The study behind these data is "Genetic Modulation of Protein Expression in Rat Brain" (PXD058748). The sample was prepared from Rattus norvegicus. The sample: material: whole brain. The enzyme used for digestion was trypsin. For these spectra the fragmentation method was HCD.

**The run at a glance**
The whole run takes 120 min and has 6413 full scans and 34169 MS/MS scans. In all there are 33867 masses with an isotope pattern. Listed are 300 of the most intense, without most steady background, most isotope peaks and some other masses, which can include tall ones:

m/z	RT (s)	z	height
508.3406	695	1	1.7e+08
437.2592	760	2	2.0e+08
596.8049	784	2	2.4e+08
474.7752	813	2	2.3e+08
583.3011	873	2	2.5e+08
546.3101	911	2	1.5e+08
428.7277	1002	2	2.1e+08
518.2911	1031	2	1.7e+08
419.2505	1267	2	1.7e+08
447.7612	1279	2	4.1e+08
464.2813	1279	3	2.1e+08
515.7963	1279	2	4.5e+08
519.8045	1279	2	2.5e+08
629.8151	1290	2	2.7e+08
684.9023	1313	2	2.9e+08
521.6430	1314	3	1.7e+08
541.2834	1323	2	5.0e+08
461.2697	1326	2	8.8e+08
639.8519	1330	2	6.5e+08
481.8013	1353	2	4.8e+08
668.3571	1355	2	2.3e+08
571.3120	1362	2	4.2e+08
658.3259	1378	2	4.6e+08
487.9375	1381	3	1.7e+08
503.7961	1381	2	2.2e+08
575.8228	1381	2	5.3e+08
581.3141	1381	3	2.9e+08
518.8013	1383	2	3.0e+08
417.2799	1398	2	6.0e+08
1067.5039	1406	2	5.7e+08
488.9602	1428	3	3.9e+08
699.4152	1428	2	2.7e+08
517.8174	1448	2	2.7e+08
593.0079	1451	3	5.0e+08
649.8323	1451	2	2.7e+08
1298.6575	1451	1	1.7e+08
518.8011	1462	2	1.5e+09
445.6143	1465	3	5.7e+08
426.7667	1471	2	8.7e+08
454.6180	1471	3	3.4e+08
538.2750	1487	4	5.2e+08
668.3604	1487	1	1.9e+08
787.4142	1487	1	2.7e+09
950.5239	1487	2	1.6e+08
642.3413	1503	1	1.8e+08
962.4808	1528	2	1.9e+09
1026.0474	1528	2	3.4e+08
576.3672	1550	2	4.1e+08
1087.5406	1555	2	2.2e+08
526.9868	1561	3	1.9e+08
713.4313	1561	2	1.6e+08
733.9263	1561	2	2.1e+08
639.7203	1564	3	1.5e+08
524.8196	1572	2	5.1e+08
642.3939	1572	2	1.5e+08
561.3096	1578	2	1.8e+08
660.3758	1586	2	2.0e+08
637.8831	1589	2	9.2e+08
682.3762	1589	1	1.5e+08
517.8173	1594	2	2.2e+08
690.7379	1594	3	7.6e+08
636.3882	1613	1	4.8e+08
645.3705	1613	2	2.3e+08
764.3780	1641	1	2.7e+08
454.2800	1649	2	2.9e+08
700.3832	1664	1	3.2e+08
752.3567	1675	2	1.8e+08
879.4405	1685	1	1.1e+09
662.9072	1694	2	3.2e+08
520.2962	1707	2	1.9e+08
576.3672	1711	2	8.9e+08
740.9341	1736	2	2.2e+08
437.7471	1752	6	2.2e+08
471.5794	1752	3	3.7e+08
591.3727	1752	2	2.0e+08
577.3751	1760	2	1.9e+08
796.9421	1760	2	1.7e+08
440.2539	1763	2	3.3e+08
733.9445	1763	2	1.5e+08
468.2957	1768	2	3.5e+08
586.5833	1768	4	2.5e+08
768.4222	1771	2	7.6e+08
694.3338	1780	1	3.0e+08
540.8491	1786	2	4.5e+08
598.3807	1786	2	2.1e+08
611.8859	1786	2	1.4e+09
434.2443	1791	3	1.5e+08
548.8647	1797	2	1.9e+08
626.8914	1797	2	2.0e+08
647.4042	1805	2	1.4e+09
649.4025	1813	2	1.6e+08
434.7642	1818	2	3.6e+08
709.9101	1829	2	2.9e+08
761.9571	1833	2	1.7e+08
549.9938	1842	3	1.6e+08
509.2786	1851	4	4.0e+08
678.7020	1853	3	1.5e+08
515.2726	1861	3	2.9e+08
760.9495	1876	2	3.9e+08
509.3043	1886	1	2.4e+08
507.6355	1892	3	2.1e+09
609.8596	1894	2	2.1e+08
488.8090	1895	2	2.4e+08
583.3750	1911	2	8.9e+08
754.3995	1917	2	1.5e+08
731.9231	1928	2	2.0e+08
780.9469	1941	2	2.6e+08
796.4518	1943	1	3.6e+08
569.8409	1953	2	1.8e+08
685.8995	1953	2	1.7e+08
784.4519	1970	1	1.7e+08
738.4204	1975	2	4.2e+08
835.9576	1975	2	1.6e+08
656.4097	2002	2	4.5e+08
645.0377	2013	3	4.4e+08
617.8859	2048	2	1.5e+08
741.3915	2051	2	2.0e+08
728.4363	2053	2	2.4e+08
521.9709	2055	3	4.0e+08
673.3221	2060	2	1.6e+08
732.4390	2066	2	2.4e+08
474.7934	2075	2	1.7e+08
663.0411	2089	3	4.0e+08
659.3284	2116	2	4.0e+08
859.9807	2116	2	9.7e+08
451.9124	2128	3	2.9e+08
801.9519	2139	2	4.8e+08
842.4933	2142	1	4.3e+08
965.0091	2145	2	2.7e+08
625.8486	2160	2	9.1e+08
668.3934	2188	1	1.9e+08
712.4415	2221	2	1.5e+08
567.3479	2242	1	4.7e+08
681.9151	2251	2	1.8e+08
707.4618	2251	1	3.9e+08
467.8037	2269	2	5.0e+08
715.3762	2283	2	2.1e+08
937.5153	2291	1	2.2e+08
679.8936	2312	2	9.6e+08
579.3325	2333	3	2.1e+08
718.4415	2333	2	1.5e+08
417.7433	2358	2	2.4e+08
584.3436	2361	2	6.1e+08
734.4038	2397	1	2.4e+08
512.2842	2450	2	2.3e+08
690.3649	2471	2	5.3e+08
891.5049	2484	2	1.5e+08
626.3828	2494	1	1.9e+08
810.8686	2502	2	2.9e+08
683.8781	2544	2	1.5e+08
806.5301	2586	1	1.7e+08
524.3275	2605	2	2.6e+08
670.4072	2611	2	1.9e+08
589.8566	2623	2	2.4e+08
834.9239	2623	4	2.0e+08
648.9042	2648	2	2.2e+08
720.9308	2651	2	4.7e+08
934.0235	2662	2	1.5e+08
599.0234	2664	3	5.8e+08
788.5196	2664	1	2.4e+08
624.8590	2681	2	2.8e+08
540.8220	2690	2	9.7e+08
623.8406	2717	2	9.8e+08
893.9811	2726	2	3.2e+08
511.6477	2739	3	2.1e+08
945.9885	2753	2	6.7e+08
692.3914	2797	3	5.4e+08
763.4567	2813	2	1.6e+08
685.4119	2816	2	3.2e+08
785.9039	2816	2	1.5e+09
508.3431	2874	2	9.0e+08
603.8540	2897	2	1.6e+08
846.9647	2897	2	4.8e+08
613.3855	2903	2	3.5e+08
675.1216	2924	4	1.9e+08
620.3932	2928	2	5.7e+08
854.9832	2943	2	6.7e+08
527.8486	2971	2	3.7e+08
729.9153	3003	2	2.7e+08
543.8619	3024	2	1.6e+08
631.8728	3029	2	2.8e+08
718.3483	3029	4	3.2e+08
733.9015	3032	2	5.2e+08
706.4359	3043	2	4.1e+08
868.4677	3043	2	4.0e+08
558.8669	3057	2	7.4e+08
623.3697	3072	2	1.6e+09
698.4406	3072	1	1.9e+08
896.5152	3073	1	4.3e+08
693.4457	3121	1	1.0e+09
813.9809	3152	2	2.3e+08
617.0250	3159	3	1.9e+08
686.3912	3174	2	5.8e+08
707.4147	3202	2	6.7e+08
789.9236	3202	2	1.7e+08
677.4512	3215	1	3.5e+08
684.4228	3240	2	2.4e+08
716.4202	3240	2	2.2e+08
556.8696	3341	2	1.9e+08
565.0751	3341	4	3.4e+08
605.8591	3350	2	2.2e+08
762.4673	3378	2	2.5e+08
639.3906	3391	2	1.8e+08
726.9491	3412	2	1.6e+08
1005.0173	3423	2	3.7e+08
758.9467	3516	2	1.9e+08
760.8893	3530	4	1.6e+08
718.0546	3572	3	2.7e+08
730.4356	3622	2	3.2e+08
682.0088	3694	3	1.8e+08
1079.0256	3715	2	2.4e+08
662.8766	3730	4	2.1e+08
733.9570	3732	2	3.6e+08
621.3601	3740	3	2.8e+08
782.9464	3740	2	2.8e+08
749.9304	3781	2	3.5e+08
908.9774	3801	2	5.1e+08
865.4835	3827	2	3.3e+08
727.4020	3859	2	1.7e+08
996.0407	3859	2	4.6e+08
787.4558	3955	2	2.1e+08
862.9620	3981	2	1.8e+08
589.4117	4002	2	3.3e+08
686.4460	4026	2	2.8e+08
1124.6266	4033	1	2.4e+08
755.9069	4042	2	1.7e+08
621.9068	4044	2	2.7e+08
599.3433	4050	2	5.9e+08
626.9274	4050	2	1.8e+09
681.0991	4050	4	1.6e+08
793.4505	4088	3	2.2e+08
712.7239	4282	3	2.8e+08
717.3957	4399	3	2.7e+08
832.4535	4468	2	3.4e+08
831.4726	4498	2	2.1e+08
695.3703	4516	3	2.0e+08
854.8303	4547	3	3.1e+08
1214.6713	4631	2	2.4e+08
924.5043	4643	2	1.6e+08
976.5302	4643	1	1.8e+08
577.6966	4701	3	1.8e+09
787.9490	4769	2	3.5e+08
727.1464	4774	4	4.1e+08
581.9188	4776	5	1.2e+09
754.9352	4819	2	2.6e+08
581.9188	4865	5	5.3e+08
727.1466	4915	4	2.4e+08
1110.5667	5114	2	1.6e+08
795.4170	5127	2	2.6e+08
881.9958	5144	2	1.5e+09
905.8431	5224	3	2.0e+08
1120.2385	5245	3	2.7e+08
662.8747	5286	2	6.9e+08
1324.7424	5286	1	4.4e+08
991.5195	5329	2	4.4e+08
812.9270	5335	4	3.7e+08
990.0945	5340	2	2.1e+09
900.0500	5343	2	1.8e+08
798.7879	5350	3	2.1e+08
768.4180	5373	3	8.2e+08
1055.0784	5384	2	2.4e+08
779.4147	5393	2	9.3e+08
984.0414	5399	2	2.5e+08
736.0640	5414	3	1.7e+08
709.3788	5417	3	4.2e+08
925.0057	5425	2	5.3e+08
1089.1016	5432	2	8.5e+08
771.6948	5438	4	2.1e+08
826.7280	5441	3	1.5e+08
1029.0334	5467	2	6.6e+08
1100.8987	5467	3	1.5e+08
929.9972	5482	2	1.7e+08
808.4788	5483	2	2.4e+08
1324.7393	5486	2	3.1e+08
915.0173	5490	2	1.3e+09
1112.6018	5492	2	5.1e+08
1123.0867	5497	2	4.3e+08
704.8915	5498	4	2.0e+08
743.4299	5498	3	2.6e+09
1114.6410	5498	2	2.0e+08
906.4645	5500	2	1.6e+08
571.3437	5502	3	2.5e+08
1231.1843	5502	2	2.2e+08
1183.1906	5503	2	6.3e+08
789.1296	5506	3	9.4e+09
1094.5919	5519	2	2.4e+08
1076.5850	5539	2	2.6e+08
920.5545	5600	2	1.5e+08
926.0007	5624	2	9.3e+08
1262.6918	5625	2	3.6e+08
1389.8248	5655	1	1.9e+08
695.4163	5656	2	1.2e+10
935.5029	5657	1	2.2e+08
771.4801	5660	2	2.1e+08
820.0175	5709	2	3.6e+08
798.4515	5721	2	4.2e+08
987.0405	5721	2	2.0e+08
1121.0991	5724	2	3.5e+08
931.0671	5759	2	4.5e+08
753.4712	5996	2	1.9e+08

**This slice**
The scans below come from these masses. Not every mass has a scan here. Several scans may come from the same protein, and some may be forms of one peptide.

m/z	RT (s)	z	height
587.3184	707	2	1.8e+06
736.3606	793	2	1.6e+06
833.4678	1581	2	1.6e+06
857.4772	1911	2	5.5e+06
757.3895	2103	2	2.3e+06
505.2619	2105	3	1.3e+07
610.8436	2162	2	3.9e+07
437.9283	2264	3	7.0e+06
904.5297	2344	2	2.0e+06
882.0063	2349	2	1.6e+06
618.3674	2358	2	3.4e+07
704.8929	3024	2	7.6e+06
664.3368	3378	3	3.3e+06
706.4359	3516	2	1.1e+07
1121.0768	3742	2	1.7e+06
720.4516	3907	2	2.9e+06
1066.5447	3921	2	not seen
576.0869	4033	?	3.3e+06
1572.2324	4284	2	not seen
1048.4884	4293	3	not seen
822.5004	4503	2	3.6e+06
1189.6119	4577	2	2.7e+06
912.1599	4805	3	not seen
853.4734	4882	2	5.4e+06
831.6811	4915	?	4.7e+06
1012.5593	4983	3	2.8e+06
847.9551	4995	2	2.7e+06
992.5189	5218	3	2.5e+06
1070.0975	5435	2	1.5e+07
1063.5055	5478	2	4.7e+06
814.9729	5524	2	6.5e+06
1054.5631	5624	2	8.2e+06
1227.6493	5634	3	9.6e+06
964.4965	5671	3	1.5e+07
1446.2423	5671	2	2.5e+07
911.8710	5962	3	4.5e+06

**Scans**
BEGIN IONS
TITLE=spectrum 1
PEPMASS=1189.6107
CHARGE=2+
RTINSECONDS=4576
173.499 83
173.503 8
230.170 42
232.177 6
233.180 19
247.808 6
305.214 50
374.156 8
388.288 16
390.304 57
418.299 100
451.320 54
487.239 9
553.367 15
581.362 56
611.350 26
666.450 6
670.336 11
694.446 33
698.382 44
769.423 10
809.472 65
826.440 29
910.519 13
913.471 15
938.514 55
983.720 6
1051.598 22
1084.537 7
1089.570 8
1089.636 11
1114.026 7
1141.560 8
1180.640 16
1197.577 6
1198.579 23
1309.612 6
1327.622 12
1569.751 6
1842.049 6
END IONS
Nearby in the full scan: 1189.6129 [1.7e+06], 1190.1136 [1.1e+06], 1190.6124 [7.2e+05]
Candidate sequences: {"(+304.21)-LYLDELEGGGNSGASC(+57.02)K(+304.21)": "very strong"}
Protein: Golgi-associated PDZ and coiled-coil motif-containing protein (Gopc, A0A8I5ZTW6)
Interpreted peaks: 305.214 is cleaved tag; 390.304 is a1; 418.299 is b1; 451.320 is y1; 553.367 is a2; 581.362 is b2; 611.350 is y2; 666.450 is a3; 694.446 is b3; 698.382 is y3; 769.423 is y4; 809.472 is b4; 826.440 is y5; 910.519 is a5; 913.471 is y6; 938.514 is b5; 1051.598 is b6; 1084.537 is y8; 1141.560 is y9; 1180.640 is b7; 1198.579 is y10; 1309.612 is y11-H2O; 1327.622 is y11; 1569.751 is y13

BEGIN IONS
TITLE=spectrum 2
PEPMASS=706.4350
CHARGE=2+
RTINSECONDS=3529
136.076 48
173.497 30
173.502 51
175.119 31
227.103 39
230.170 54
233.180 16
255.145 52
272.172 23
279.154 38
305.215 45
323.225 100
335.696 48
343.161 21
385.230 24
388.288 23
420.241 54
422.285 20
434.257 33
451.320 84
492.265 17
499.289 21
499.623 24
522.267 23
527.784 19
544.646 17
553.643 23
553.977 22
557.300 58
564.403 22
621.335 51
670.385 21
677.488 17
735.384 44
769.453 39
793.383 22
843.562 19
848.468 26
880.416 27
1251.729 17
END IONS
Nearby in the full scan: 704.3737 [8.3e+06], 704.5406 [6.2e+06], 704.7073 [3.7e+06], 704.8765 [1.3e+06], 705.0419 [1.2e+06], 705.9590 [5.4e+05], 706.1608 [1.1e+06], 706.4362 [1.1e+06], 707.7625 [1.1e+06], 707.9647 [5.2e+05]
Candidate sequences: {"(+304.21)-DVSELLK(+304.21)": "very weak", "(+304.21)-EVSDLIK(+304.21)": "very weak"}
More than one peptide fits the precursor and some of the fragments.
Interpreted peaks under the best match: 305.215 is cleaved tag; 420.241 is b1; 451.320 is y1; 564.403 is y2; 677.488 is y3; 735.384 is b4; 848.468 is b5

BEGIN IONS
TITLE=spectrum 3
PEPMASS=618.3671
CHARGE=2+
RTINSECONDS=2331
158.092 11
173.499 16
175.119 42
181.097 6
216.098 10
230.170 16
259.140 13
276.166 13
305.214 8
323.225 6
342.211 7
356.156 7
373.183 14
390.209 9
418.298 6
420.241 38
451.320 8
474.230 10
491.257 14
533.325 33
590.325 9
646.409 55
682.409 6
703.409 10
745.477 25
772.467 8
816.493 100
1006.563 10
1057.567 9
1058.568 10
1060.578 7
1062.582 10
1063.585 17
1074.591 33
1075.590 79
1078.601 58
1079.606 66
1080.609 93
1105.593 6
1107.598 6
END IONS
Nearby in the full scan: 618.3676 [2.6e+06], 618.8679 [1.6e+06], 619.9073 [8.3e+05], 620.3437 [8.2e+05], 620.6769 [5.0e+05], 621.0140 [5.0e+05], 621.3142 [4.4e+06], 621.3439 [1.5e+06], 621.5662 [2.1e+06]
Candidate sequences: {"(+304.21)-DLLVTNTR": "very strong"}
Protein: Receptor-type tyrosine-protein phosphatase alpha (Ptpra, Q03348)
Interpreted peaks: 158.092 is y1-NH3; 175.119 is y1; 216.098 is int. TN; 259.140 is y2-NH3; 276.166 is y2; 305.214 is cleaved tag; 373.183 is y3-NH3; 390.209 is y3; 420.241 is b1; 474.230 is y4-NH3; 491.257 is y4; 533.325 is b2; 590.325 is y5; 646.409 is b3; 703.409 is y6; 745.477 is b4; 816.493 is y7

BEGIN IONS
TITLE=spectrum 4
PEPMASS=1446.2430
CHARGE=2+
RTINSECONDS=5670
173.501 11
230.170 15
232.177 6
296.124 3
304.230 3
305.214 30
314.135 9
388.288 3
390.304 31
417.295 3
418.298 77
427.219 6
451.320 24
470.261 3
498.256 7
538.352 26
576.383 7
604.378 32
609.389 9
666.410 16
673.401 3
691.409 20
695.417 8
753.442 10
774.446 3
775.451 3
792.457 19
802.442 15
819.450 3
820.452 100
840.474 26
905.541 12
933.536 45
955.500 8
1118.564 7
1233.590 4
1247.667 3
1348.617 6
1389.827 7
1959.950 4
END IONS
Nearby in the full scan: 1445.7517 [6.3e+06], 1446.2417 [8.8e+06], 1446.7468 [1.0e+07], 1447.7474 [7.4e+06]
Candidate sequences: {"(+304.21)-LWSEIPSEIAIDDYDSSGASK(+304.21)": "very strong"}
Protein: Inositol 1,4,5-trisphosphate-gated calcium channel ITPR1 (Itpr1, P29994)
Interpreted peaks: 296.124 is int. PSE-H2O; 305.214 is cleaved tag; 314.135 is int. PSE; 390.304 is a1; 418.298 is b1; 427.219 is int. SEIP; 451.320 is y1; 498.256 is int. PSEIA; 538.352 is y2; 576.383 is a2; 604.378 is b2; 609.389 is y3; 666.410 is y4; 673.401 is b3-H2O; 691.409 is b3; 753.442 is y5; 792.457 is a4; 802.442 is b4-H2O; 820.452 is b4; 840.474 is y6; 905.541 is a5; 933.536 is b5; 955.500 is y7; 1118.564 is y8; 1233.590 is y9; 1348.617 is y10

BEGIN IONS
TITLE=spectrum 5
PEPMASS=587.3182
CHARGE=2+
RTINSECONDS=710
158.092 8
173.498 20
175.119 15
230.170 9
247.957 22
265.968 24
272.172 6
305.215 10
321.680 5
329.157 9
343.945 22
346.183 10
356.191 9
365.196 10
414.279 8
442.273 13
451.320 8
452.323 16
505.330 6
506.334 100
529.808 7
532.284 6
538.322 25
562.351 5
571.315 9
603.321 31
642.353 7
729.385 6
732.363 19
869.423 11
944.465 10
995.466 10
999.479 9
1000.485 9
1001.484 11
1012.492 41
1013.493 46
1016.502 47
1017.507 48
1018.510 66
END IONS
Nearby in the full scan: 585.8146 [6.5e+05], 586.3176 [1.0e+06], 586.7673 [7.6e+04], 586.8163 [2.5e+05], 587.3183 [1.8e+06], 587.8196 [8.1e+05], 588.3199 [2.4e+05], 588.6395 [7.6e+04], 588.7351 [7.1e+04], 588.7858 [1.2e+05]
Candidate sequences: {"(+304.21)-HEASVGGGR": "very strong"}
Protein: Myeloid leukemia factor 2 (Mlf2, A0ABK0LWT5)
Interpreted peaks: 158.092 is y1-NH3; 175.119 is y1; 305.215 is cleaved tag; 329.157 is y4-NH3; 346.183 is y4; 356.191 is b4-H2O++; 365.196 is b4++; 414.279 is a1; 442.273 is b1; 532.284 is y6; 571.315 is b2; 603.321 is y7; 642.353 is b3; 729.385 is b4; 732.363 is y8

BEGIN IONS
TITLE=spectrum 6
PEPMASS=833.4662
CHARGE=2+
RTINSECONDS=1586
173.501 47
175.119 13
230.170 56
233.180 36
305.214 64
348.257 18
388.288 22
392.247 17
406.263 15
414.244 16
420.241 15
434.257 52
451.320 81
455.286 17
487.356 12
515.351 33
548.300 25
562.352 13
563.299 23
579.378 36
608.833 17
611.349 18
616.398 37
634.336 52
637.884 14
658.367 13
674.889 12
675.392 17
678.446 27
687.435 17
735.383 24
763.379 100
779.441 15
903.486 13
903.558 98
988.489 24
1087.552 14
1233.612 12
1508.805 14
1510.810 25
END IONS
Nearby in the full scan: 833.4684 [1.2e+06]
Candidate sequences: {"(+304.21)-EEAEPQVQK(+304.21)": "very strong"}
Protein: THUMP domain containing 3 (Thumpd3, A0A8I6A2Z6)
Interpreted peaks: 305.214 is cleaved tag; 406.263 is a1; 434.257 is b1; 451.320 is y1; 562.352 is y2-NH3; 563.299 is b2; 579.378 is y2; 634.336 is b3; 678.446 is y3; 735.383 is a4; 763.379 is b4; 903.558 is y5; 988.489 is b6; 1087.552 is b7

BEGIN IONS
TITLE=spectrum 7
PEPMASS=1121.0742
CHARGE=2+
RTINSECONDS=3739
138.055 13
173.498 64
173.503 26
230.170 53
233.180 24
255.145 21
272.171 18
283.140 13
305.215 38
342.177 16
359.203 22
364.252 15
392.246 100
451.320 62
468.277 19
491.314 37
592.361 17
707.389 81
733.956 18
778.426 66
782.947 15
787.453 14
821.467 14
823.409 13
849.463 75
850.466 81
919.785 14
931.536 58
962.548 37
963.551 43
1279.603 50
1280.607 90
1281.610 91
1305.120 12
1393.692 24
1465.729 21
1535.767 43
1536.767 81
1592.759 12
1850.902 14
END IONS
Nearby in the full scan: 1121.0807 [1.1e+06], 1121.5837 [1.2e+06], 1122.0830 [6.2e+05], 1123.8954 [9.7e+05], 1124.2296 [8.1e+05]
Candidate sequences: {"(+304.21)-SVTDAALPGQSSGPFYSPR": "very strong"}
Protein: Protein bassoon (Bsn, O88778)
Interpreted peaks: 255.145 is y2-NH3; 272.171 is y2; 283.140 is int. PGQ; 305.215 is cleaved tag; 342.177 is y3-NH3; 359.203 is y3; 364.252 is a1; 392.246 is b1; 491.314 is b2; 592.361 is b3; 707.389 is b4; 778.426 is b5; 821.467 is a6; 823.409 is y7; 849.463 is b6; 850.466 is b6 M+1; 962.548 is b7; 963.551 is b7 M+1; 1279.603 is y12

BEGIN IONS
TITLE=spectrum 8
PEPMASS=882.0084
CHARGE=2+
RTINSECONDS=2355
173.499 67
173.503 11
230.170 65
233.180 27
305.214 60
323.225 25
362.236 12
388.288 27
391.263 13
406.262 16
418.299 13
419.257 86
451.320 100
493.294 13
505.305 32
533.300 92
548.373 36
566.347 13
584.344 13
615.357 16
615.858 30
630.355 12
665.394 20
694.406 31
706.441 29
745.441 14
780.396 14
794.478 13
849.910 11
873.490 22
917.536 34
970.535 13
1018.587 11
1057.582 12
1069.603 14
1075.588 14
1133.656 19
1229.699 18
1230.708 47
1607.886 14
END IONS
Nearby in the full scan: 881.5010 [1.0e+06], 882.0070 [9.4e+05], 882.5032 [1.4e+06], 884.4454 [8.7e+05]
Candidate sequences: {"(+304.21)-TEPLTPNPASK(+304.21)": "moderate"}
Protein: Chromodomain helicase DNA binding protein 9 (Chd9, A0A0G2JXQ2), if the peptide is right
Interpreted peaks: 305.214 is cleaved tag; 406.262 is b1; 451.320 is y1; 706.441 is y4; 745.441 is b4; 917.536 is y6; 1018.587 is y7; 1057.582 is b7

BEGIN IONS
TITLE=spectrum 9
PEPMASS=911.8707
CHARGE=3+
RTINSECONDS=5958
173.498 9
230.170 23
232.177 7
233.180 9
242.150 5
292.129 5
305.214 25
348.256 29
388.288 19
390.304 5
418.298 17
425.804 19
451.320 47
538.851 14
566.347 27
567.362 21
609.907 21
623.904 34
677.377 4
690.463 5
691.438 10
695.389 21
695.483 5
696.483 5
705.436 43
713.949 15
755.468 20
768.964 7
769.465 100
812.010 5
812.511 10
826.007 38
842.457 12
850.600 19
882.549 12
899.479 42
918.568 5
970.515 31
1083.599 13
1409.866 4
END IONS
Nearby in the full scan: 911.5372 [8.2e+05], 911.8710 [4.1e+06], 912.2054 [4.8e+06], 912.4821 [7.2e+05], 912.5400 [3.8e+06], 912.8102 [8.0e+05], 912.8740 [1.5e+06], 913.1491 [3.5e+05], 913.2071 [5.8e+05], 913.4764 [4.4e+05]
Candidate sequences: {"(+304.21)-LK(+304.21)PEGLYQLLAGFEDK(+304.21)": "very strong"}
Protein: Inosine triphosphate pyrophosphatase (Itpa, D3ZW55)
Interpreted peaks: 242.150 is int. QL; 292.129 is int. YQ; 305.214 is cleaved tag; 390.304 is a1; 418.298 is b1; 425.804 is b2++; 451.320 is y1; 538.851 is b4++; 566.347 is y2; 567.362 is b5++; 623.904 is b6++; 677.377 is y3-H2O; 695.389 is y3; 705.436 is b7++; 769.465 is b8++; 826.007 is b9++; 842.457 is y4; 850.600 is b2; 882.549 is b10++; 899.479 is y5; 970.515 is y6; 1083.599 is y7; 1409.866 is b7

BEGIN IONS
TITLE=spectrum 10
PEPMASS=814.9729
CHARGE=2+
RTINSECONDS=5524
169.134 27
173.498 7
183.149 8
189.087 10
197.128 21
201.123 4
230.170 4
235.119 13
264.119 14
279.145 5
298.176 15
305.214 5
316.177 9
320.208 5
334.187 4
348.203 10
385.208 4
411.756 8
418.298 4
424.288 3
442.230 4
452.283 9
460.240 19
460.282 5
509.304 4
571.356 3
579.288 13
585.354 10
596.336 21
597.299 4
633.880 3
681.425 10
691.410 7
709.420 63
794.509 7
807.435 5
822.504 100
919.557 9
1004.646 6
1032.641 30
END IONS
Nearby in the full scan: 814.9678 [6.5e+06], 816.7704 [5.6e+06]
Candidate sequences: {"(+304.21)-FGSLLPIHPVTSG": "very strong"}
Protein: Serine/threonine-protein phosphatase 2A activator (Ptpa, F7FF51)
Interpreted peaks: 169.134 is int. PV-CO; 189.087 is int. TS; 197.128 is int. PV; 201.123 is int. SL; 235.119 is int. HP; 264.119 is y3; 298.176 is int. PVT; 305.214 is cleaved tag; 334.187 is int. HPV; 348.203 is int. PIH; 385.208 is int. PVTS; 424.288 is a1; 442.230 is y5-H2O; 452.283 is b1; 460.240 is y5; 509.304 is b2; 579.288 is y6-H2O; 585.354 is b8++; 596.336 is b3; 597.299 is y6; 633.880 is b9++; 681.425 is a4; 691.410 is b4-H2O; 709.420 is b4; 794.509 is a5; 807.435 is y8; 822.504 is b5; 919.557 is b6; 1004.646 is a7; 1032.641 is b7

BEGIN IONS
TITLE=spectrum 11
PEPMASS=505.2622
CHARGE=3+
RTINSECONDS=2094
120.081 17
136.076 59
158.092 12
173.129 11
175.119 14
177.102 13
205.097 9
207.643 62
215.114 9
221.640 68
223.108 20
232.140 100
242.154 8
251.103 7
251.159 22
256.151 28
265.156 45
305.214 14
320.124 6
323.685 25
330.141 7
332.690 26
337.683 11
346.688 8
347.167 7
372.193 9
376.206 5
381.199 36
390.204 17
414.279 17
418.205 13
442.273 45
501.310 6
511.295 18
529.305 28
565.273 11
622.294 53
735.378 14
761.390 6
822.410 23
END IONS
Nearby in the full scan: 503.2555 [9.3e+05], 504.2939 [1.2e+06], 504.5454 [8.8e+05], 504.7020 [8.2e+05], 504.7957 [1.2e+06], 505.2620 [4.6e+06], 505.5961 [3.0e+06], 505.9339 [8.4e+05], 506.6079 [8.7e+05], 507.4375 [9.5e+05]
Candidate sequences: {"(+304.21)-HSYSLGFADGR": "very strong"}
Protein: Protein bassoon (Bsn, O88778)
Interpreted peaks: 120.081 is Imm-F; 136.076 is Imm-Y; 158.092 is y1-NH3; 175.119 is y1; 177.102 is int. GF-CO; 205.097 is int. GF; 215.114 is y2-NH3; 221.640 is b1++; 223.108 is int. SY-CO; 232.140 is y2; 251.103 is int. SY; 256.151 is b2-H2O++; 265.156 is b2++; 305.214 is cleaved tag; 330.141 is y3-NH3; 337.683 is b3-H2O++; 346.688 is b3++; 347.167 is y3; 381.199 is b4-H2O++; 390.204 is b4++; 414.279 is a1; 418.205 is y4; 442.273 is b1; 501.310 is a2; 511.295 is b2-H2O; 529.305 is b2; 565.273 is y5; 622.294 is y6; 735.378 is y7; 761.390 is b4-H2O; 822.410 is y8

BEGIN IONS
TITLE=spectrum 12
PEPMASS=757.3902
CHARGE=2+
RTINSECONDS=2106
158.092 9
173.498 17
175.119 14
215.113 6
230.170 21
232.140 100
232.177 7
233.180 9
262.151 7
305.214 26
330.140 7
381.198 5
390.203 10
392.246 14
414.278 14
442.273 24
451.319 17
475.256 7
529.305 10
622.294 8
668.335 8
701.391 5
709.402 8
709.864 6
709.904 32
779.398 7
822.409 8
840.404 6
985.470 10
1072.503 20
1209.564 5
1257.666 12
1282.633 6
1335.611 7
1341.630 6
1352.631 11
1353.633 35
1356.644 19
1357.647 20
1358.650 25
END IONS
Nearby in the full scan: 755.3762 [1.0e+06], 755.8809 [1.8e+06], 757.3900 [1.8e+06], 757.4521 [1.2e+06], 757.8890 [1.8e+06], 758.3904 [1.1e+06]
Same neutral mass as scan 11, in a different charge state and at about the same time. Recurring here: that scan's b1, b2, y1, y2, y6 and y8.
Candidate sequences: {"(+304.21)-HSYSLGFADGR": "very strong"}
Protein: Protein bassoon (Bsn, O88778)
Interpreted peaks: 158.092 is y1-NH3; 175.119 is y1; 215.113 is y2-NH3; 232.140 is y2; 305.214 is cleaved tag; 330.140 is y3-NH3; 414.278 is a1; 442.273 is b1; 475.256 is b6++; 529.305 is b2; 622.294 is y6; 779.398 is b4; 822.409 is y8; 985.470 is y9; 1072.503 is y10; 1282.633 is b9

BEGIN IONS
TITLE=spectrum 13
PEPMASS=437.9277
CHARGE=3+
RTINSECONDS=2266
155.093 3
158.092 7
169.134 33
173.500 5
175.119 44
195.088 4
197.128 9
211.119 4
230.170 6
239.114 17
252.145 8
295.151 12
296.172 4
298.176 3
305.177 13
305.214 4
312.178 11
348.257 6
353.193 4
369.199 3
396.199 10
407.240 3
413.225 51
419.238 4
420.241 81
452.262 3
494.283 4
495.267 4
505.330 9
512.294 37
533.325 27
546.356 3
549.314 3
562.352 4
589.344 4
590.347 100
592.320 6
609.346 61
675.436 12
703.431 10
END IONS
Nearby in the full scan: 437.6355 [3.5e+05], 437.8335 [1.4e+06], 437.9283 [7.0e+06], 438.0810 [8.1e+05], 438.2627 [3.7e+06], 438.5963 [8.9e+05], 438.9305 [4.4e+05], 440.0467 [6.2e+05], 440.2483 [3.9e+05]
Candidate sequences: {"(+304.21)-DIGLPVTHR": "very strong"}
Protein: Kinase suppressor of ras 1 (Ksr1, A0A8I6AAT0)
Interpreted peaks: 158.092 is y1-NH3; 169.134 is int. PV-CO; 175.119 is y1; 197.128 is int. PV; 211.119 is int. TH-CO; 239.114 is int. TH; 295.151 is y2-NH3; 296.172 is y5-H2O++; 298.176 is int. PVT; 305.177 is y5++; 305.214 is cleaved tag; 312.178 is y2; 396.199 is y3-NH3; 413.225 is y3; 420.241 is b1; 494.283 is y4-H2O; 495.267 is y4-NH3; 505.330 is a2; 512.294 is y4; 533.325 is b2; 562.352 is a3; 590.347 is b3; 592.320 is y5-NH3; 609.346 is y5; 675.436 is a4; 703.431 is b4

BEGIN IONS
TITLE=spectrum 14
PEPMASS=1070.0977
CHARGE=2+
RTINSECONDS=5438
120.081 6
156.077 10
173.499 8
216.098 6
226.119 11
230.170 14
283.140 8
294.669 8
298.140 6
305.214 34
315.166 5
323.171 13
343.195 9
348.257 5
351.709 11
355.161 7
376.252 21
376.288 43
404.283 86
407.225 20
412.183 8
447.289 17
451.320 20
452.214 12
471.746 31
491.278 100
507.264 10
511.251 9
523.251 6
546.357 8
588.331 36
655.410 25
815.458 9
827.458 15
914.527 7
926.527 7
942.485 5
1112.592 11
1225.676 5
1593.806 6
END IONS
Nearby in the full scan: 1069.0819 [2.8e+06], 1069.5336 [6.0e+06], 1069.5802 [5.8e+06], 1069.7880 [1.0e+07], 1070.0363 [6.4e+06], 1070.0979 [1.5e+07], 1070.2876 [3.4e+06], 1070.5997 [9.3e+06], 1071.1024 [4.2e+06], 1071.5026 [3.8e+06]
Candidate sequences: {"(+304.21)-VPAENVLGEVGDGFK(+304.21)": "very strong"}
Protein: Very long-chain specific acyl-CoA dehydrogenase, mitochondrial (Acadvl, P45953)
Interpreted peaks: 120.081 is Imm-F; 298.140 is int. PAE; 305.214 is cleaved tag; 376.288 is a1; 404.283 is b1; 412.183 is int. PAEN; 451.320 is y1; 511.251 is int. PAENV; 655.410 is y3; 815.458 is b5; 827.458 is y5; 914.527 is b6; 926.527 is y6; 1112.592 is y8; 1225.676 is y9

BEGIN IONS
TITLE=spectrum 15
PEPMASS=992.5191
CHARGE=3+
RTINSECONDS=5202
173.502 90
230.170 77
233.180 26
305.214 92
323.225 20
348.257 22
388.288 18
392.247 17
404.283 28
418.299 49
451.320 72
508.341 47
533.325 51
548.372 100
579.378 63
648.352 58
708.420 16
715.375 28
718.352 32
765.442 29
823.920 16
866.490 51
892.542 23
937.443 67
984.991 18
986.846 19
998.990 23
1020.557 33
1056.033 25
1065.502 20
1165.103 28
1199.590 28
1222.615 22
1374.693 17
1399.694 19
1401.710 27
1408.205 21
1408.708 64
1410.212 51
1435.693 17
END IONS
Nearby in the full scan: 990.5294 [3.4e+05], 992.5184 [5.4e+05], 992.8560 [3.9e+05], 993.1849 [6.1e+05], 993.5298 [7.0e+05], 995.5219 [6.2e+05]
Candidate sequences: {"(+304.21)-LDDSSDQVRDPITSYLTGEAGK(+304.21)": "very strong"}
Protein: Ankyrin-3 (Ank3, O70511)
Interpreted peaks: 305.214 is cleaved tag; 418.299 is b1; 451.320 is y1; 508.341 is y2; 533.325 is b2; 579.378 is y3; 648.352 is b3; 708.420 is y4; 718.352 is b10++; 765.442 is y5; 866.490 is y6; 937.443 is b6; 986.846 is precursor-NH3+++; 998.990 is b15++; 1065.502 is b7; 1435.693 is b10

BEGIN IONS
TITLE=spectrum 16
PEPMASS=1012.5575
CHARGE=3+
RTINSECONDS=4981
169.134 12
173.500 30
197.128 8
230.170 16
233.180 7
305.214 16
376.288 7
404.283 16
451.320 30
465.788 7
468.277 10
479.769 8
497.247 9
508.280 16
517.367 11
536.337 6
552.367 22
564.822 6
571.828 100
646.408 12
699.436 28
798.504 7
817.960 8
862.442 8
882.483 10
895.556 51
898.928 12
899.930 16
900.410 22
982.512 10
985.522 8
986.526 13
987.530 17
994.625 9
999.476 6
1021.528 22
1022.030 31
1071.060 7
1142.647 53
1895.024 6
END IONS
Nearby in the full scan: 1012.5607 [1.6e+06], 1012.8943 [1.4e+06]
Candidate sequences: {"(+304.21)-VIEQRPDPPVAQEYDVPVFTK(+304.21)": "very strong"}
Protein: NPR2-like, GATOR1 complex subunit (Nprl2, A0A8I5Y165)
Interpreted peaks: 169.134 is int. PV-CO; 197.128 is int. PV; 305.214 is cleaved tag; 376.288 is a1; 404.283 is b1; 451.320 is y1; 465.788 is b5++; 497.247 is int. QRPD; 517.367 is b2; 552.367 is y2; 571.828 is b7++; 646.408 is b3; 699.436 is y3; 798.504 is y4; 817.960 is b12++; 882.483 is b13++; 895.556 is y5; 994.625 is y6; 1021.528 is b15++; 1022.030 is b15++ M+1; 1071.060 is b16++; 1142.647 is b7

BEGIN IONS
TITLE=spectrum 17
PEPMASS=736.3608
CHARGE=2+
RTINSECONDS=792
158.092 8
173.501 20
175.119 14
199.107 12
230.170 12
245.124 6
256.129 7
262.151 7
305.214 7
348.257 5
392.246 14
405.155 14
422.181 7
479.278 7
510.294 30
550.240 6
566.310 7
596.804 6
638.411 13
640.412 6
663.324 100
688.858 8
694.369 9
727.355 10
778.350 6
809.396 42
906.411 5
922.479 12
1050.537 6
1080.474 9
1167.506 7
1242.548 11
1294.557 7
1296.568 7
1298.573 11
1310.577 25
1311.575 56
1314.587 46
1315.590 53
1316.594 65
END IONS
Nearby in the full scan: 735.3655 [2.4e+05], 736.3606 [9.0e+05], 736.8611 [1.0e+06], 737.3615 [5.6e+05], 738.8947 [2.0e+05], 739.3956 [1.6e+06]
Candidate sequences: {"(+304.21)-SSSQDLQC(+57.02)SR": "very strong"}
Protein: Ephrin type-A receptor 7 (Epha7, P54759)
Interpreted peaks: 158.092 is y1-NH3; 175.119 is y1; 245.124 is y2-NH3; 262.151 is y2; 305.214 is cleaved tag; 392.246 is b1; 405.155 is y3-NH3; 422.181 is y3; 479.278 is b2; 550.240 is y4; 566.310 is b3; 663.324 is y5; 694.369 is b4; 727.355 is precursor-H2O++; 778.350 is y6; 809.396 is b5; 906.411 is y7; 922.479 is b6; 1050.537 is b7; 1080.474 is y9

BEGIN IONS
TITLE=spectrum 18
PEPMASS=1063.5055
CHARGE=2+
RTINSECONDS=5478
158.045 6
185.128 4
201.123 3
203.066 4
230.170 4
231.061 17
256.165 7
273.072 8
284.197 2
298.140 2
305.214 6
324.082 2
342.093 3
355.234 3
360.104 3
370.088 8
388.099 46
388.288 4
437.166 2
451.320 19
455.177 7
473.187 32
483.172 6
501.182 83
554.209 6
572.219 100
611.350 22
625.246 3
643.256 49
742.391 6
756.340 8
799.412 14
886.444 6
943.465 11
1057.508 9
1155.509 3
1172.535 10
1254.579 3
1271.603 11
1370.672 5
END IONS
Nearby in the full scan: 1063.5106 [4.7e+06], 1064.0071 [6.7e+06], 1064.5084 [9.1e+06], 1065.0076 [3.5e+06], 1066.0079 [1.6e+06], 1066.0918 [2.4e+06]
Candidate sequences: {"(+42.01)-DDDIAALVVDNGSGMC(+57.02)K(+304.21)": "very strong"}
Protein: Actin, cytoplasmic 1 (Actb, P60711)
Interpreted peaks: 158.045 is b1; 185.128 is int. IA; 203.066 is int. DD-CO; 231.061 is int. DD; 256.165 is int. IAA; 273.072 is b2; 284.197 is int. ALV; 305.214 is cleaved tag; 355.234 is int. AALV; 360.104 is a3; 370.088 is b3-H2O; 388.099 is b3; 451.320 is y1; 473.187 is a4; 483.172 is b4-H2O; 501.182 is b4; 554.209 is b5-H2O; 572.219 is b5; 611.350 is y2; 625.246 is b6-H2O; 643.256 is b6; 742.391 is y3; 756.340 is b7; 799.412 is y4; 886.444 is y5; 943.465 is y6; 1057.508 is y7; 1155.509 is y8-NH3; 1172.535 is y8; 1254.579 is y9-NH3; 1271.603 is y9; 1370.672 is y10

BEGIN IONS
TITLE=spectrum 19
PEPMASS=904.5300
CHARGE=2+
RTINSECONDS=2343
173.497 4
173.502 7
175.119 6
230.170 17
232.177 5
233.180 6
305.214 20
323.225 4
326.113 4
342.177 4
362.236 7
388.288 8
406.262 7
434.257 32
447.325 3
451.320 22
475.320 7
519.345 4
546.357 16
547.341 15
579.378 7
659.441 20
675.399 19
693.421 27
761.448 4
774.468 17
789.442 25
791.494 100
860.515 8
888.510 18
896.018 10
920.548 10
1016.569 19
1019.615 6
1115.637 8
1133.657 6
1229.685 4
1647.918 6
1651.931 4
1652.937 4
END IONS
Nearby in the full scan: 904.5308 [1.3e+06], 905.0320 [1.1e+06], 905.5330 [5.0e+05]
Candidate sequences: {"(+304.21)-ELQNVQVNQK(+304.21)": "very strong"}
Protein: Inositol-trisphosphate 3-kinase B (Itpkb, P42335)
Interpreted peaks: 305.214 is cleaved tag; 342.177 is int. QNV; 406.262 is a1; 434.257 is b1; 451.320 is y1; 519.345 is a2; 547.341 is b2; 579.378 is y2; 675.399 is b3; 693.421 is y3; 761.448 is a4; 789.442 is b4; 860.515 is a5; 888.510 is b5; 896.018 is precursor-NH3++; 920.548 is y5; 1016.569 is b6; 1019.615 is y6; 1115.637 is b7; 1133.657 is y7; 1229.685 is b8

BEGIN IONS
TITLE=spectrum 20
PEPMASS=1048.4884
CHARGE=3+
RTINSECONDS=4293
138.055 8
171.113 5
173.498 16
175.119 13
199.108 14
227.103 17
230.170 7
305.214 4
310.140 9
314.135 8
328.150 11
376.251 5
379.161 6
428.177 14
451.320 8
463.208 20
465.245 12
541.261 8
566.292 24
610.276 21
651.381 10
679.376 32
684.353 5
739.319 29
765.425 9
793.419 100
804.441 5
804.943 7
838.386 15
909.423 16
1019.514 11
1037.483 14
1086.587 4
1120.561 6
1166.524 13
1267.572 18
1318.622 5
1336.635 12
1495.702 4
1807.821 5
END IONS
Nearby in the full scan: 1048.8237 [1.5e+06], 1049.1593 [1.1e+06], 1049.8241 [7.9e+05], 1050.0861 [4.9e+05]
Candidate sequences: {"(+304.21)-C(+57.02)TLNPETSEPTDNLTEQAVEFC(+57.02)QR": "very strong"}
Protein: Long-chain-fatty-acid--CoA ligase ACSBG1 (Acsbg1, Q924N5)
Interpreted peaks: 171.113 is int. AV; 175.119 is y1; 199.108 is int. PT; 227.103 is int. PE; 305.214 is cleaved tag; 310.140 is int. PET-H2O; 314.135 is int. SEP; 328.150 is int. PET; 428.177 is int. PTDN; 463.208 is y3; 465.245 is b1; 541.261 is int. PTDNL; 566.292 is b2; 610.276 is y4; 651.381 is a3; 679.376 is b3; 739.319 is y5; 765.425 is a4; 793.419 is b4; 838.386 is y6; 909.423 is y7; 1019.514 is b6; 1037.483 is y8; 1120.561 is b7; 1166.524 is y9; 1267.572 is y10; 1318.622 is b9-H2O; 1336.635 is b9; 1807.821 is y15

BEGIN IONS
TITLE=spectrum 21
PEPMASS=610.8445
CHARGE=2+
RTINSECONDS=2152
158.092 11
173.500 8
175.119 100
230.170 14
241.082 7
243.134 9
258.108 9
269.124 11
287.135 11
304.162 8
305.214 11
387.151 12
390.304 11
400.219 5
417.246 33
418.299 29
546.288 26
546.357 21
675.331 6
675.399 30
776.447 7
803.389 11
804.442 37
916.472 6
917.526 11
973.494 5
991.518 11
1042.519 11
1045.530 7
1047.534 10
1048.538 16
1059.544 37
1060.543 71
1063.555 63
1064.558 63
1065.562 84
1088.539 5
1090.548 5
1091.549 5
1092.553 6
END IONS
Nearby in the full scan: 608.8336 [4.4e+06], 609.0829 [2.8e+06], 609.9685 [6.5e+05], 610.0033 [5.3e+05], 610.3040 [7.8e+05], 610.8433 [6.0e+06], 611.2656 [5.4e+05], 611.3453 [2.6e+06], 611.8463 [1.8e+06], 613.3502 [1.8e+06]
Candidate sequences: {"(+304.21)-LQEELER": "very strong"}
Protein: Protein bassoon (Bsn, O88778)
Interpreted peaks: 158.092 is y1-NH3; 175.119 is y1; 243.134 is int. EL; 258.108 is int. QE; 287.135 is y2-NH3; 304.162 is y2; 305.214 is cleaved tag; 387.151 is int. QEE; 390.304 is a1; 400.219 is y3-NH3; 417.246 is y3; 418.299 is b1; 546.288 is y4; 546.357 is b2; 675.331 is y5; 675.399 is b3; 776.447 is a4; 803.389 is y6; 804.442 is b4; 917.526 is b5

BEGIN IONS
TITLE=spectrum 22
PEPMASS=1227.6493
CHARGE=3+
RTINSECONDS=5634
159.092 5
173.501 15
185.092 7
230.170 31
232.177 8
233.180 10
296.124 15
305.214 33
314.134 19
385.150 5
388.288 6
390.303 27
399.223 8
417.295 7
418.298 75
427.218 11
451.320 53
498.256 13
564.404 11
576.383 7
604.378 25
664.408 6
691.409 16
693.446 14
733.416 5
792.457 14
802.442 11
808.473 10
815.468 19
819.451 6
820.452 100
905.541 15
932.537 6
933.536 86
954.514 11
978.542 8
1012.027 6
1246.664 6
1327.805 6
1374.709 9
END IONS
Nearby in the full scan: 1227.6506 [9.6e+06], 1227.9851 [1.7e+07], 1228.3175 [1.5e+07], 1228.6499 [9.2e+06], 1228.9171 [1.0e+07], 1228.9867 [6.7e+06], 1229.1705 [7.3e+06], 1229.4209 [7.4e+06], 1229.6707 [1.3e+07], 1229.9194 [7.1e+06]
Relative to scan 4, this peptide measures about 789.45 Da heavier. The peaks in common include scan 4's b1, b2, b3, b4, b5 and y1. Shifted by that mass: that scan's y2 to 1327.805 (y6 here).
Candidate sequences: {"(+304.21)-LWSEIPSEIAIDDYDSSGASK(+304.21)DEIK(+304.21)": "very strong"}
Protein: Inositol 1,4,5-trisphosphate-gated calcium channel ITPR1 (Itpr1, P29994)
Interpreted peaks: 159.092 is Imm-W; 185.092 is int. PS; 296.124 is int. PSE-H2O; 305.214 is cleaved tag; 314.134 is int. PSE; 390.303 is a1; 418.298 is b1; 427.218 is int. SEIP; 451.320 is y1; 498.256 is int. PSEIA; 564.404 is y2; 576.383 is a2; 604.378 is b2; 664.408 is y6++; 691.409 is b3; 693.446 is y3; 792.457 is a4; 802.442 is b4-H2O; 808.473 is y4; 815.468 is y10++; 820.452 is b4; 905.541 is a5; 933.536 is b5; 954.514 is y12++; 1012.027 is y13++; 1246.664 is b8; 1327.805 is y6; 1374.709 is y20++

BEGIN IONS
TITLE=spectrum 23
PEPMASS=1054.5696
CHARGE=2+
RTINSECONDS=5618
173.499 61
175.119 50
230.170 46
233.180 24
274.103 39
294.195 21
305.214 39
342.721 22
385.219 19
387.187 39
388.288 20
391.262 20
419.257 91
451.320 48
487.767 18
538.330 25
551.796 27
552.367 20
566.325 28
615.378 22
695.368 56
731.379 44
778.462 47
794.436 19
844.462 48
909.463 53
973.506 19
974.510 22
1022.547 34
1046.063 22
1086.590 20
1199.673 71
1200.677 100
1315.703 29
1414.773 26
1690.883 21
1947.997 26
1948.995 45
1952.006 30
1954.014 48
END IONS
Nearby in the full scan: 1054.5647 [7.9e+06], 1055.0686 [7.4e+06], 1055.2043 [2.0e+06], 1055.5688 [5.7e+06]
Candidate sequences: {"(+304.21)-NFEVDLLEIGGSQNLR": "very strong"}
Protein: ADP-ribosylation factor like GTPase 10 (Arl10, A0A8I6AS90)
Interpreted peaks: 175.119 is y1; 305.214 is cleaved tag; 385.219 is y3-NH3; 391.262 is a1; 419.257 is b1; 538.330 is a2; 566.325 is b2; 695.368 is b3; 731.379 is y7; 794.436 is b4; 844.462 is y8; 909.463 is b5; 973.506 is y9; 974.510 is y9 M+1; 1022.547 is b6; 1046.063 is precursor-NH3++; 1086.590 is y10; 1199.673 is y11; 1200.677 is y11 M+1

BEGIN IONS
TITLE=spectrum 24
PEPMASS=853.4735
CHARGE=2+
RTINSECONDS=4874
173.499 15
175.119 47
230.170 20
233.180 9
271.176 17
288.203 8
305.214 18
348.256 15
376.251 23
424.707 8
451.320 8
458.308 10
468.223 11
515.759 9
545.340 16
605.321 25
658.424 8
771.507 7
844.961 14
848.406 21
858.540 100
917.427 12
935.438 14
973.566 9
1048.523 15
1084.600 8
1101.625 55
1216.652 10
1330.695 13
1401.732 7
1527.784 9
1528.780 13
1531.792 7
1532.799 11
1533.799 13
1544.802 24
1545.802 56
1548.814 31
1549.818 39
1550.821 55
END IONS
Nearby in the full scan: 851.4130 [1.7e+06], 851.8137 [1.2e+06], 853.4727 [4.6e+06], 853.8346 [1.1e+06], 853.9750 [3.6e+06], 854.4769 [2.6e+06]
Candidate sequences: {"(+304.21)-ANDQDSLISGILR": "very strong"}
Protein: TBC1 domain family, member 15 (Tbc1d15, F7EZ89)
Interpreted peaks: 175.119 is y1; 271.176 is y2-NH3; 288.203 is y2; 305.214 is cleaved tag; 348.256 is a1; 376.251 is b1; 458.308 is y4; 545.340 is y5; 605.321 is b3; 658.424 is y6; 771.507 is y7; 844.961 is precursor-NH3++; 848.406 is b5; 858.540 is y8; 917.427 is b6-H2O; 935.438 is b6; 973.566 is y9; 1048.523 is b7; 1084.600 is y10-NH3; 1101.625 is y10; 1216.652 is y11; 1330.695 is y12

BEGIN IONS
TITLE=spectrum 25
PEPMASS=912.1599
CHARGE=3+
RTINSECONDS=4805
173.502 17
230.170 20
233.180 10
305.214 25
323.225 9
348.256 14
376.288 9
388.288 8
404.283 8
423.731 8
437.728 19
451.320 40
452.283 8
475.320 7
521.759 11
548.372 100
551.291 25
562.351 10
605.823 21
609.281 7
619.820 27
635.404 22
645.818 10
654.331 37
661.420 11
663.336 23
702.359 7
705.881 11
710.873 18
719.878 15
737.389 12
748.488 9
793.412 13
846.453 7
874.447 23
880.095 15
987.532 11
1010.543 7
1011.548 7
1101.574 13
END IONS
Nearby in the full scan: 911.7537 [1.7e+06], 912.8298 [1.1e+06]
Candidate sequences: {"(+304.21)-FNGGGHINHSIFWTNLSPK(+304.21)": "very strong"}
Protein: Superoxide dismutase [Mn], mitochondrial (Sod2, P07895)
Interpreted peaks: 305.214 is cleaved tag; 437.728 is b6++; 451.320 is y1; 452.283 is b1; 548.372 is y2; 551.291 is b8++; 619.820 is b9++; 635.404 is y3; 654.331 is b10-H2O++; 663.336 is b10++; 710.873 is b11-H2O++; 719.878 is b11++; 737.389 is b5; 748.488 is y4; 793.412 is b12++; 846.453 is a6; 874.447 is b6; 987.532 is b7; 1101.574 is b8

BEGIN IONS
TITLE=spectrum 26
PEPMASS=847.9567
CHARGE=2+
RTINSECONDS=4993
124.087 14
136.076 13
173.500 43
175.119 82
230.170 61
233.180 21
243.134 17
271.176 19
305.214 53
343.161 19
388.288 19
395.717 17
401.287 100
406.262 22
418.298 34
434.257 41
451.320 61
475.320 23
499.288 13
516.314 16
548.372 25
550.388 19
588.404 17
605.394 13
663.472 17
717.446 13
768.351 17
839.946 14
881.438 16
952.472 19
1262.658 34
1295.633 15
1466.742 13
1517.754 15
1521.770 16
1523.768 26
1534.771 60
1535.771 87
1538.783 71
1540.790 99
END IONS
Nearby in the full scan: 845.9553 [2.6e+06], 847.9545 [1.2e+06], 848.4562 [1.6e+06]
Candidate sequences: {"(+304.21)-ESSC(+57.02)LALNDLLR": "very strong"}
Protein: Ecm29 proteasome adaptor and scaffold (Ecpas, A0A8I6A123)
Interpreted peaks: 175.119 is y1; 271.176 is y2-NH3; 305.214 is cleaved tag; 343.161 is int. LND; 401.287 is y3; 406.262 is a1; 434.257 is b1; 499.288 is y4-NH3; 516.314 is y4; 768.351 is b4; 881.438 is b5; 952.472 is b6

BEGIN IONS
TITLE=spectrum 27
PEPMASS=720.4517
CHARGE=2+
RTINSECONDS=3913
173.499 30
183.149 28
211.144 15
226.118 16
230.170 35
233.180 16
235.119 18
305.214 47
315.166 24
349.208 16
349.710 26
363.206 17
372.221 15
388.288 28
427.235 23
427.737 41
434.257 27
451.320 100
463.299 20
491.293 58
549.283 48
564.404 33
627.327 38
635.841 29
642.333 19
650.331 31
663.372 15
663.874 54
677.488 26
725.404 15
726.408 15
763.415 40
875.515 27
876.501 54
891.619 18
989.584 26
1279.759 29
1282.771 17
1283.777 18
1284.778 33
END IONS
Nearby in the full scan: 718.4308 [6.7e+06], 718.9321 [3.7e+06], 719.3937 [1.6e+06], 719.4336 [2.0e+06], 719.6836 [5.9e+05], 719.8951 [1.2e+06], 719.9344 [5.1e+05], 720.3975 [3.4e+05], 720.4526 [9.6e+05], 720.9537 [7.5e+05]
Candidate sequences: {"(+304.21)-EDTLLLK(+304.21)": "strong"}
Protein: Tax1-binding protein 1 homolog (Tax1bp1, Q66HA4)
Interpreted peaks: 305.214 is cleaved tag; 434.257 is b1; 451.320 is y1; 549.283 is b2; 564.404 is y2; 650.331 is b3; 677.488 is y3; 763.415 is b4; 876.501 is b5; 891.619 is y5; 989.584 is b6

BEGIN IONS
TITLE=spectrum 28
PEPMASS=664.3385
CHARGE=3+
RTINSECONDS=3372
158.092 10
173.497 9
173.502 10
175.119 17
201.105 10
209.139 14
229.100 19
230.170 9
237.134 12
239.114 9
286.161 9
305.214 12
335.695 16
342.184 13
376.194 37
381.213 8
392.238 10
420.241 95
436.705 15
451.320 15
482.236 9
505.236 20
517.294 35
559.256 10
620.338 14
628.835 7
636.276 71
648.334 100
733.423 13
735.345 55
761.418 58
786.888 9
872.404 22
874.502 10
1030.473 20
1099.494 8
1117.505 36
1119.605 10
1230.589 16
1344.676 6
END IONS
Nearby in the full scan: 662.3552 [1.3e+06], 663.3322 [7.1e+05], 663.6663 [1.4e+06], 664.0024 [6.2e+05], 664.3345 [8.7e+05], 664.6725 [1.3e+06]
Candidate sequences: {"(+304.21)-DPMLLSGTHVMEGSGR": "very strong"}
Protein: Plasma membrane calcium-transporting ATPase 2 (Atp2b2, P11506) (or a close relative)
Interpreted peaks: 158.092 is y1-NH3; 175.119 is y1; 201.105 is int. PM-CO; 209.139 is int. HV-CO; 229.100 is int. PM; 237.134 is int. HV; 239.114 is int. TH; 305.214 is cleaved tag; 342.184 is int. PML; 376.194 is y4; 420.241 is b1; 436.705 is y8++; 505.236 is y5; 517.294 is b2; 559.256 is y11++; 620.338 is a3; 628.835 is b9++; 636.276 is y6; 648.334 is b3; 733.423 is a4; 735.345 is y7; 761.418 is b4; 872.404 is y8; 874.502 is b5; 1030.473 is y10; 1099.494 is y11-H2O; 1117.505 is y11; 1119.605 is b8; 1230.589 is y12

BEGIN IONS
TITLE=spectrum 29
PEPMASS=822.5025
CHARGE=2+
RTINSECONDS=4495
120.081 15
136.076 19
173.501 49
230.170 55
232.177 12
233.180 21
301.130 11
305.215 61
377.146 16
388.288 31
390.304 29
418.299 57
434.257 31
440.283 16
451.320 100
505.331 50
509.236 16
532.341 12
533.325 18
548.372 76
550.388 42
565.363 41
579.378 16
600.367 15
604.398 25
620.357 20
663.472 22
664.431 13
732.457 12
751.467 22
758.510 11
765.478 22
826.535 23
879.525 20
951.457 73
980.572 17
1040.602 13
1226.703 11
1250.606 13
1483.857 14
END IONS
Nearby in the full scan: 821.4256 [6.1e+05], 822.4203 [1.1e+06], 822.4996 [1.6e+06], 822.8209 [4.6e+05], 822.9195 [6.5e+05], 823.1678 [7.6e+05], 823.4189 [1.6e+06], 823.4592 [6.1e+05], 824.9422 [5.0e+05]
Candidate sequences: {"(+304.21)-LSVFQTVNK(+304.21)": "very strong"}
Protein: Monocarboxylate transporter 1 (Slc16a1, P53987)
Interpreted peaks: 120.081 is Imm-F; 305.215 is cleaved tag; 390.304 is a1; 418.299 is b1; 451.320 is y1; 505.331 is b2; 565.363 is y2; 604.398 is b3; 664.431 is y3; 751.467 is b4; 765.478 is y4; 879.525 is b5; 980.572 is b6; 1040.602 is y6; 1226.703 is y8

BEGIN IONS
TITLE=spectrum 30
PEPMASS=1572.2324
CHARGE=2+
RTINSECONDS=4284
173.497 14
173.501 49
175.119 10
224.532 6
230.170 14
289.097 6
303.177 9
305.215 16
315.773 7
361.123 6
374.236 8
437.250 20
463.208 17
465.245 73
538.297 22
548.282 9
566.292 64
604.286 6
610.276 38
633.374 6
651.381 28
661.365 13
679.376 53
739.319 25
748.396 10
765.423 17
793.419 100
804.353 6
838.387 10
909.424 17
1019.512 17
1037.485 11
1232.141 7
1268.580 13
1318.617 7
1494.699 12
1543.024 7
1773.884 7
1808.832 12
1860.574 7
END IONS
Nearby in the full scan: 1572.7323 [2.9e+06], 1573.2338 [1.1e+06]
The same neutral mass as scan 20, at another charge and at about the same time. Shared peaks include scan 20's b6, y1, y3, y4, y5, y6, y7 and y8.
Candidate sequences: {"(+304.21)-C(+57.02)TLNPETSEPTDNLTEQAVEFC(+57.02)QR": "very strong"}
Protein: Long-chain-fatty-acid--CoA ligase ACSBG1 (Acsbg1, Q924N5)
Interpreted peaks: 175.119 is y1; 289.097 is int. C(+57.02)Q; 303.177 is y2; 305.215 is cleaved tag; 437.250 is a1; 463.208 is y3; 465.245 is b1; 538.297 is a2; 548.282 is b2-H2O; 566.292 is b2; 610.276 is y4; 651.381 is a3; 661.365 is b3-H2O; 679.376 is b3; 739.319 is y5; 765.423 is a4; 793.419 is b4; 838.387 is y6; 909.424 is y7; 1019.512 is b6; 1037.485 is y8; 1318.617 is b9-H2O; 1494.699 is y12

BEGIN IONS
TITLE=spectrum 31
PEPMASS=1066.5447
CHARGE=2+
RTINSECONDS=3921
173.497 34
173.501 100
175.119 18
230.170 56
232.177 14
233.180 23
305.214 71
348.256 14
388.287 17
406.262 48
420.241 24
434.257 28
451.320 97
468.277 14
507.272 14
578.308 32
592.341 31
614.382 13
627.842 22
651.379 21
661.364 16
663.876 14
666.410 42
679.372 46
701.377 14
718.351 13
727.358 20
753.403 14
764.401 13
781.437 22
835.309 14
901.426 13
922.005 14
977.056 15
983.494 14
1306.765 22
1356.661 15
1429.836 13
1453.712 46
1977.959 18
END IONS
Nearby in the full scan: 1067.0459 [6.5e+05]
Candidate sequences: {"(+304.21)-TWSPPFESDDSQK(+304.21)": "very strong"}
Protein: Insulin receptor (Insr, P15127)
Interpreted peaks: 305.214 is cleaved tag; 406.262 is b1; 451.320 is y1; 592.341 is b2; 651.379 is a3; 661.364 is b3-H2O; 666.410 is y3; 679.372 is b3; 718.351 is y10-H2O++; 727.358 is y10++; 781.437 is y4; 983.494 is y6; 1356.661 is y9; 1453.712 is y10

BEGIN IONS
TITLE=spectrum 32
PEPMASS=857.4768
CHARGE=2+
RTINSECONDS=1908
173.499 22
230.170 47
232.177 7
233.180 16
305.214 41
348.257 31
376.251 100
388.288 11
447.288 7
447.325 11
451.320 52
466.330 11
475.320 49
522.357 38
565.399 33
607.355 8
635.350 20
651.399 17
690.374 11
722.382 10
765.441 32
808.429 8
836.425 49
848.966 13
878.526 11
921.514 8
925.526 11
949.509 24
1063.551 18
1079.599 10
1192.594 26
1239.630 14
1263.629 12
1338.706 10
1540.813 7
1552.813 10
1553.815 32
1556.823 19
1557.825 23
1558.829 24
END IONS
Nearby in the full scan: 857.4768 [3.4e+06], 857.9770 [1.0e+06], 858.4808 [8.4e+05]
Candidate sequences: {"(+304.21)-AVC(+57.02)SNINEAK(+304.21)": "very strong"}
Protein: Phosphatidylinositol-3,4,5-trisphosphate-dependent Rac exchange factor 2 (Prex2, A0ABK0L6V7)
Interpreted peaks: 305.214 is cleaved tag; 348.257 is a1; 376.251 is b1; 447.325 is a2; 451.320 is y1; 475.320 is b2; 522.357 is y2; 607.355 is a3; 635.350 is b3; 651.399 is y3; 722.382 is b4; 765.441 is y4; 808.429 is a5; 836.425 is b5; 848.966 is precursor-NH3++; 878.526 is y5; 921.514 is a6; 949.509 is b6; 1063.551 is b7; 1079.599 is y7; 1192.594 is b8; 1239.630 is y8; 1263.629 is b9; 1338.706 is y9

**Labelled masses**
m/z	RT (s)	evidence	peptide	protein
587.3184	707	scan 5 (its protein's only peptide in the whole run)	(+304.21)-HEASVGGGR	Mlf2 (rests on one peptide)
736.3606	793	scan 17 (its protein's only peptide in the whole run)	(+304.21)-SSSQDLQC(+57.02)SR	Epha7 (rests on one peptide)
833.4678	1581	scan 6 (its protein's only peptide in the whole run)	(+304.21)-EEAEPQVQK(+304.21)	Thumpd3 (rests on one peptide)
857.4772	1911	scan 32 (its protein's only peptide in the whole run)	(+304.21)-AVC(+57.02)SNINEAK(+304.21)	Prex2 (rests on one peptide)
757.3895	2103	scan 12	(+304.21)-HSYSLGFADGR	Bsn
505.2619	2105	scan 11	(+304.21)-HSYSLGFADGR	Bsn
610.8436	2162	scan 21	(+304.21)-LQEELER	Bsn
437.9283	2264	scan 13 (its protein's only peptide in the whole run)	(+304.21)-DIGLPVTHR	Ksr1 (rests on one peptide)
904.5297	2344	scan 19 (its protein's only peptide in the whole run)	(+304.21)-ELQNVQVNQK(+304.21)	Itpkb (rests on one peptide)
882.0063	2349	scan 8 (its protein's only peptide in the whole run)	(+304.21)-TEPLTPNPASK(+304.21) (uncertain)	Chd9, if the peptide is right (rests on one peptide)
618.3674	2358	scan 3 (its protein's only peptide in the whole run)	(+304.21)-DLLVTNTR	Ptpra (rests on one peptide)
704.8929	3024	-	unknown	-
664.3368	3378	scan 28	(+304.21)-DPMLLSGTHVMEGSGR	Atp2b2 (or a close relative)
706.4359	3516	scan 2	(+304.21)-DVSELLK(+304.21) (only a guess)	-
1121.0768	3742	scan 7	(+304.21)-SVTDAALPGQSSGPFYSPR	Bsn
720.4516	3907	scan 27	(+304.21)-EDTLLLK(+304.21)	Tax1bp1
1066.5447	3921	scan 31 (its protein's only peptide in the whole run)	(+304.21)-TWSPPFESDDSQK(+304.21)	Insr (rests on one peptide)
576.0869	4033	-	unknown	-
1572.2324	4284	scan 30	(+304.21)-C(+57.02)TLNPETSEPTDNLTEQAVEFC(+57.02)QR	Acsbg1
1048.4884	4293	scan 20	(+304.21)-C(+57.02)TLNPETSEPTDNLTEQAVEFC(+57.02)QR	Acsbg1
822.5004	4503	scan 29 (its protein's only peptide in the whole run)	(+304.21)-LSVFQTVNK(+304.21)	Slc16a1 (rests on one peptide)
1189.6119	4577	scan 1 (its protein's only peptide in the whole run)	(+304.21)-LYLDELEGGGNSGASC(+57.02)K(+304.21)	Gopc (rests on one peptide)
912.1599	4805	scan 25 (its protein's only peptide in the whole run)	(+304.21)-FNGGGHINHSIFWTNLSPK(+304.21)	Sod2 (rests on one peptide)
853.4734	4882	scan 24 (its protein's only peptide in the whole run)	(+304.21)-ANDQDSLISGILR	Tbc1d15 (rests on one peptide)
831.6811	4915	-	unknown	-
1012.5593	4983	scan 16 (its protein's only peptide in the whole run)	(+304.21)-VIEQRPDPPVAQEYDVPVFTK(+304.21)	Nprl2 (rests on one peptide)
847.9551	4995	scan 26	(+304.21)-ESSC(+57.02)LALNDLLR	Ecpas
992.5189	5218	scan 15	(+304.21)-LDDSSDQVRDPITSYLTGEAGK(+304.21)	Ank3
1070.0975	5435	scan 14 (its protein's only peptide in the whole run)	(+304.21)-VPAENVLGEVGDGFK(+304.21)	Acadvl (rests on one peptide)
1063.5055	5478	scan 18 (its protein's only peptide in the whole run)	(+42.01)-DDDIAALVVDNGSGMC(+57.02)K(+304.21)	Actb (rests on one peptide)
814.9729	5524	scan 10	(+304.21)-FGSLLPIHPVTSG	Ptpa
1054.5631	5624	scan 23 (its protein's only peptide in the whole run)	(+304.21)-NFEVDLLEIGGSQNLR	Arl10 (rests on one peptide)
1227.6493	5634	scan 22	(+304.21)-LWSEIPSEIAIDDYDSSGASK(+304.21)DEIK(+304.21)	Itpr1
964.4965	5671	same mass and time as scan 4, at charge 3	(+304.21)-LWSEIPSEIAIDDYDSSGASK(+304.21)	Itpr1
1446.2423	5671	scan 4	(+304.21)-LWSEIPSEIAIDDYDSSGASK(+304.21)	Itpr1
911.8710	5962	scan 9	(+304.21)-LK(+304.21)PEGLYQLLAGFEDK(+304.21)	Itpa

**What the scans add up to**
- Scans 4 and 22: 2 peptides of Inositol 1,4,5-trisphosphate-gated calcium channel ITPR1 (Itpr1, P29994). These scans cover residues 806-830 of its 2750 residues.
- Scans 7, 11, 12 and 21: 3 peptides of Protein bassoon (Bsn, O88778). These scans cover residues 1920-1938, 2014-2024 and 2384-2390 of its 3938 residues.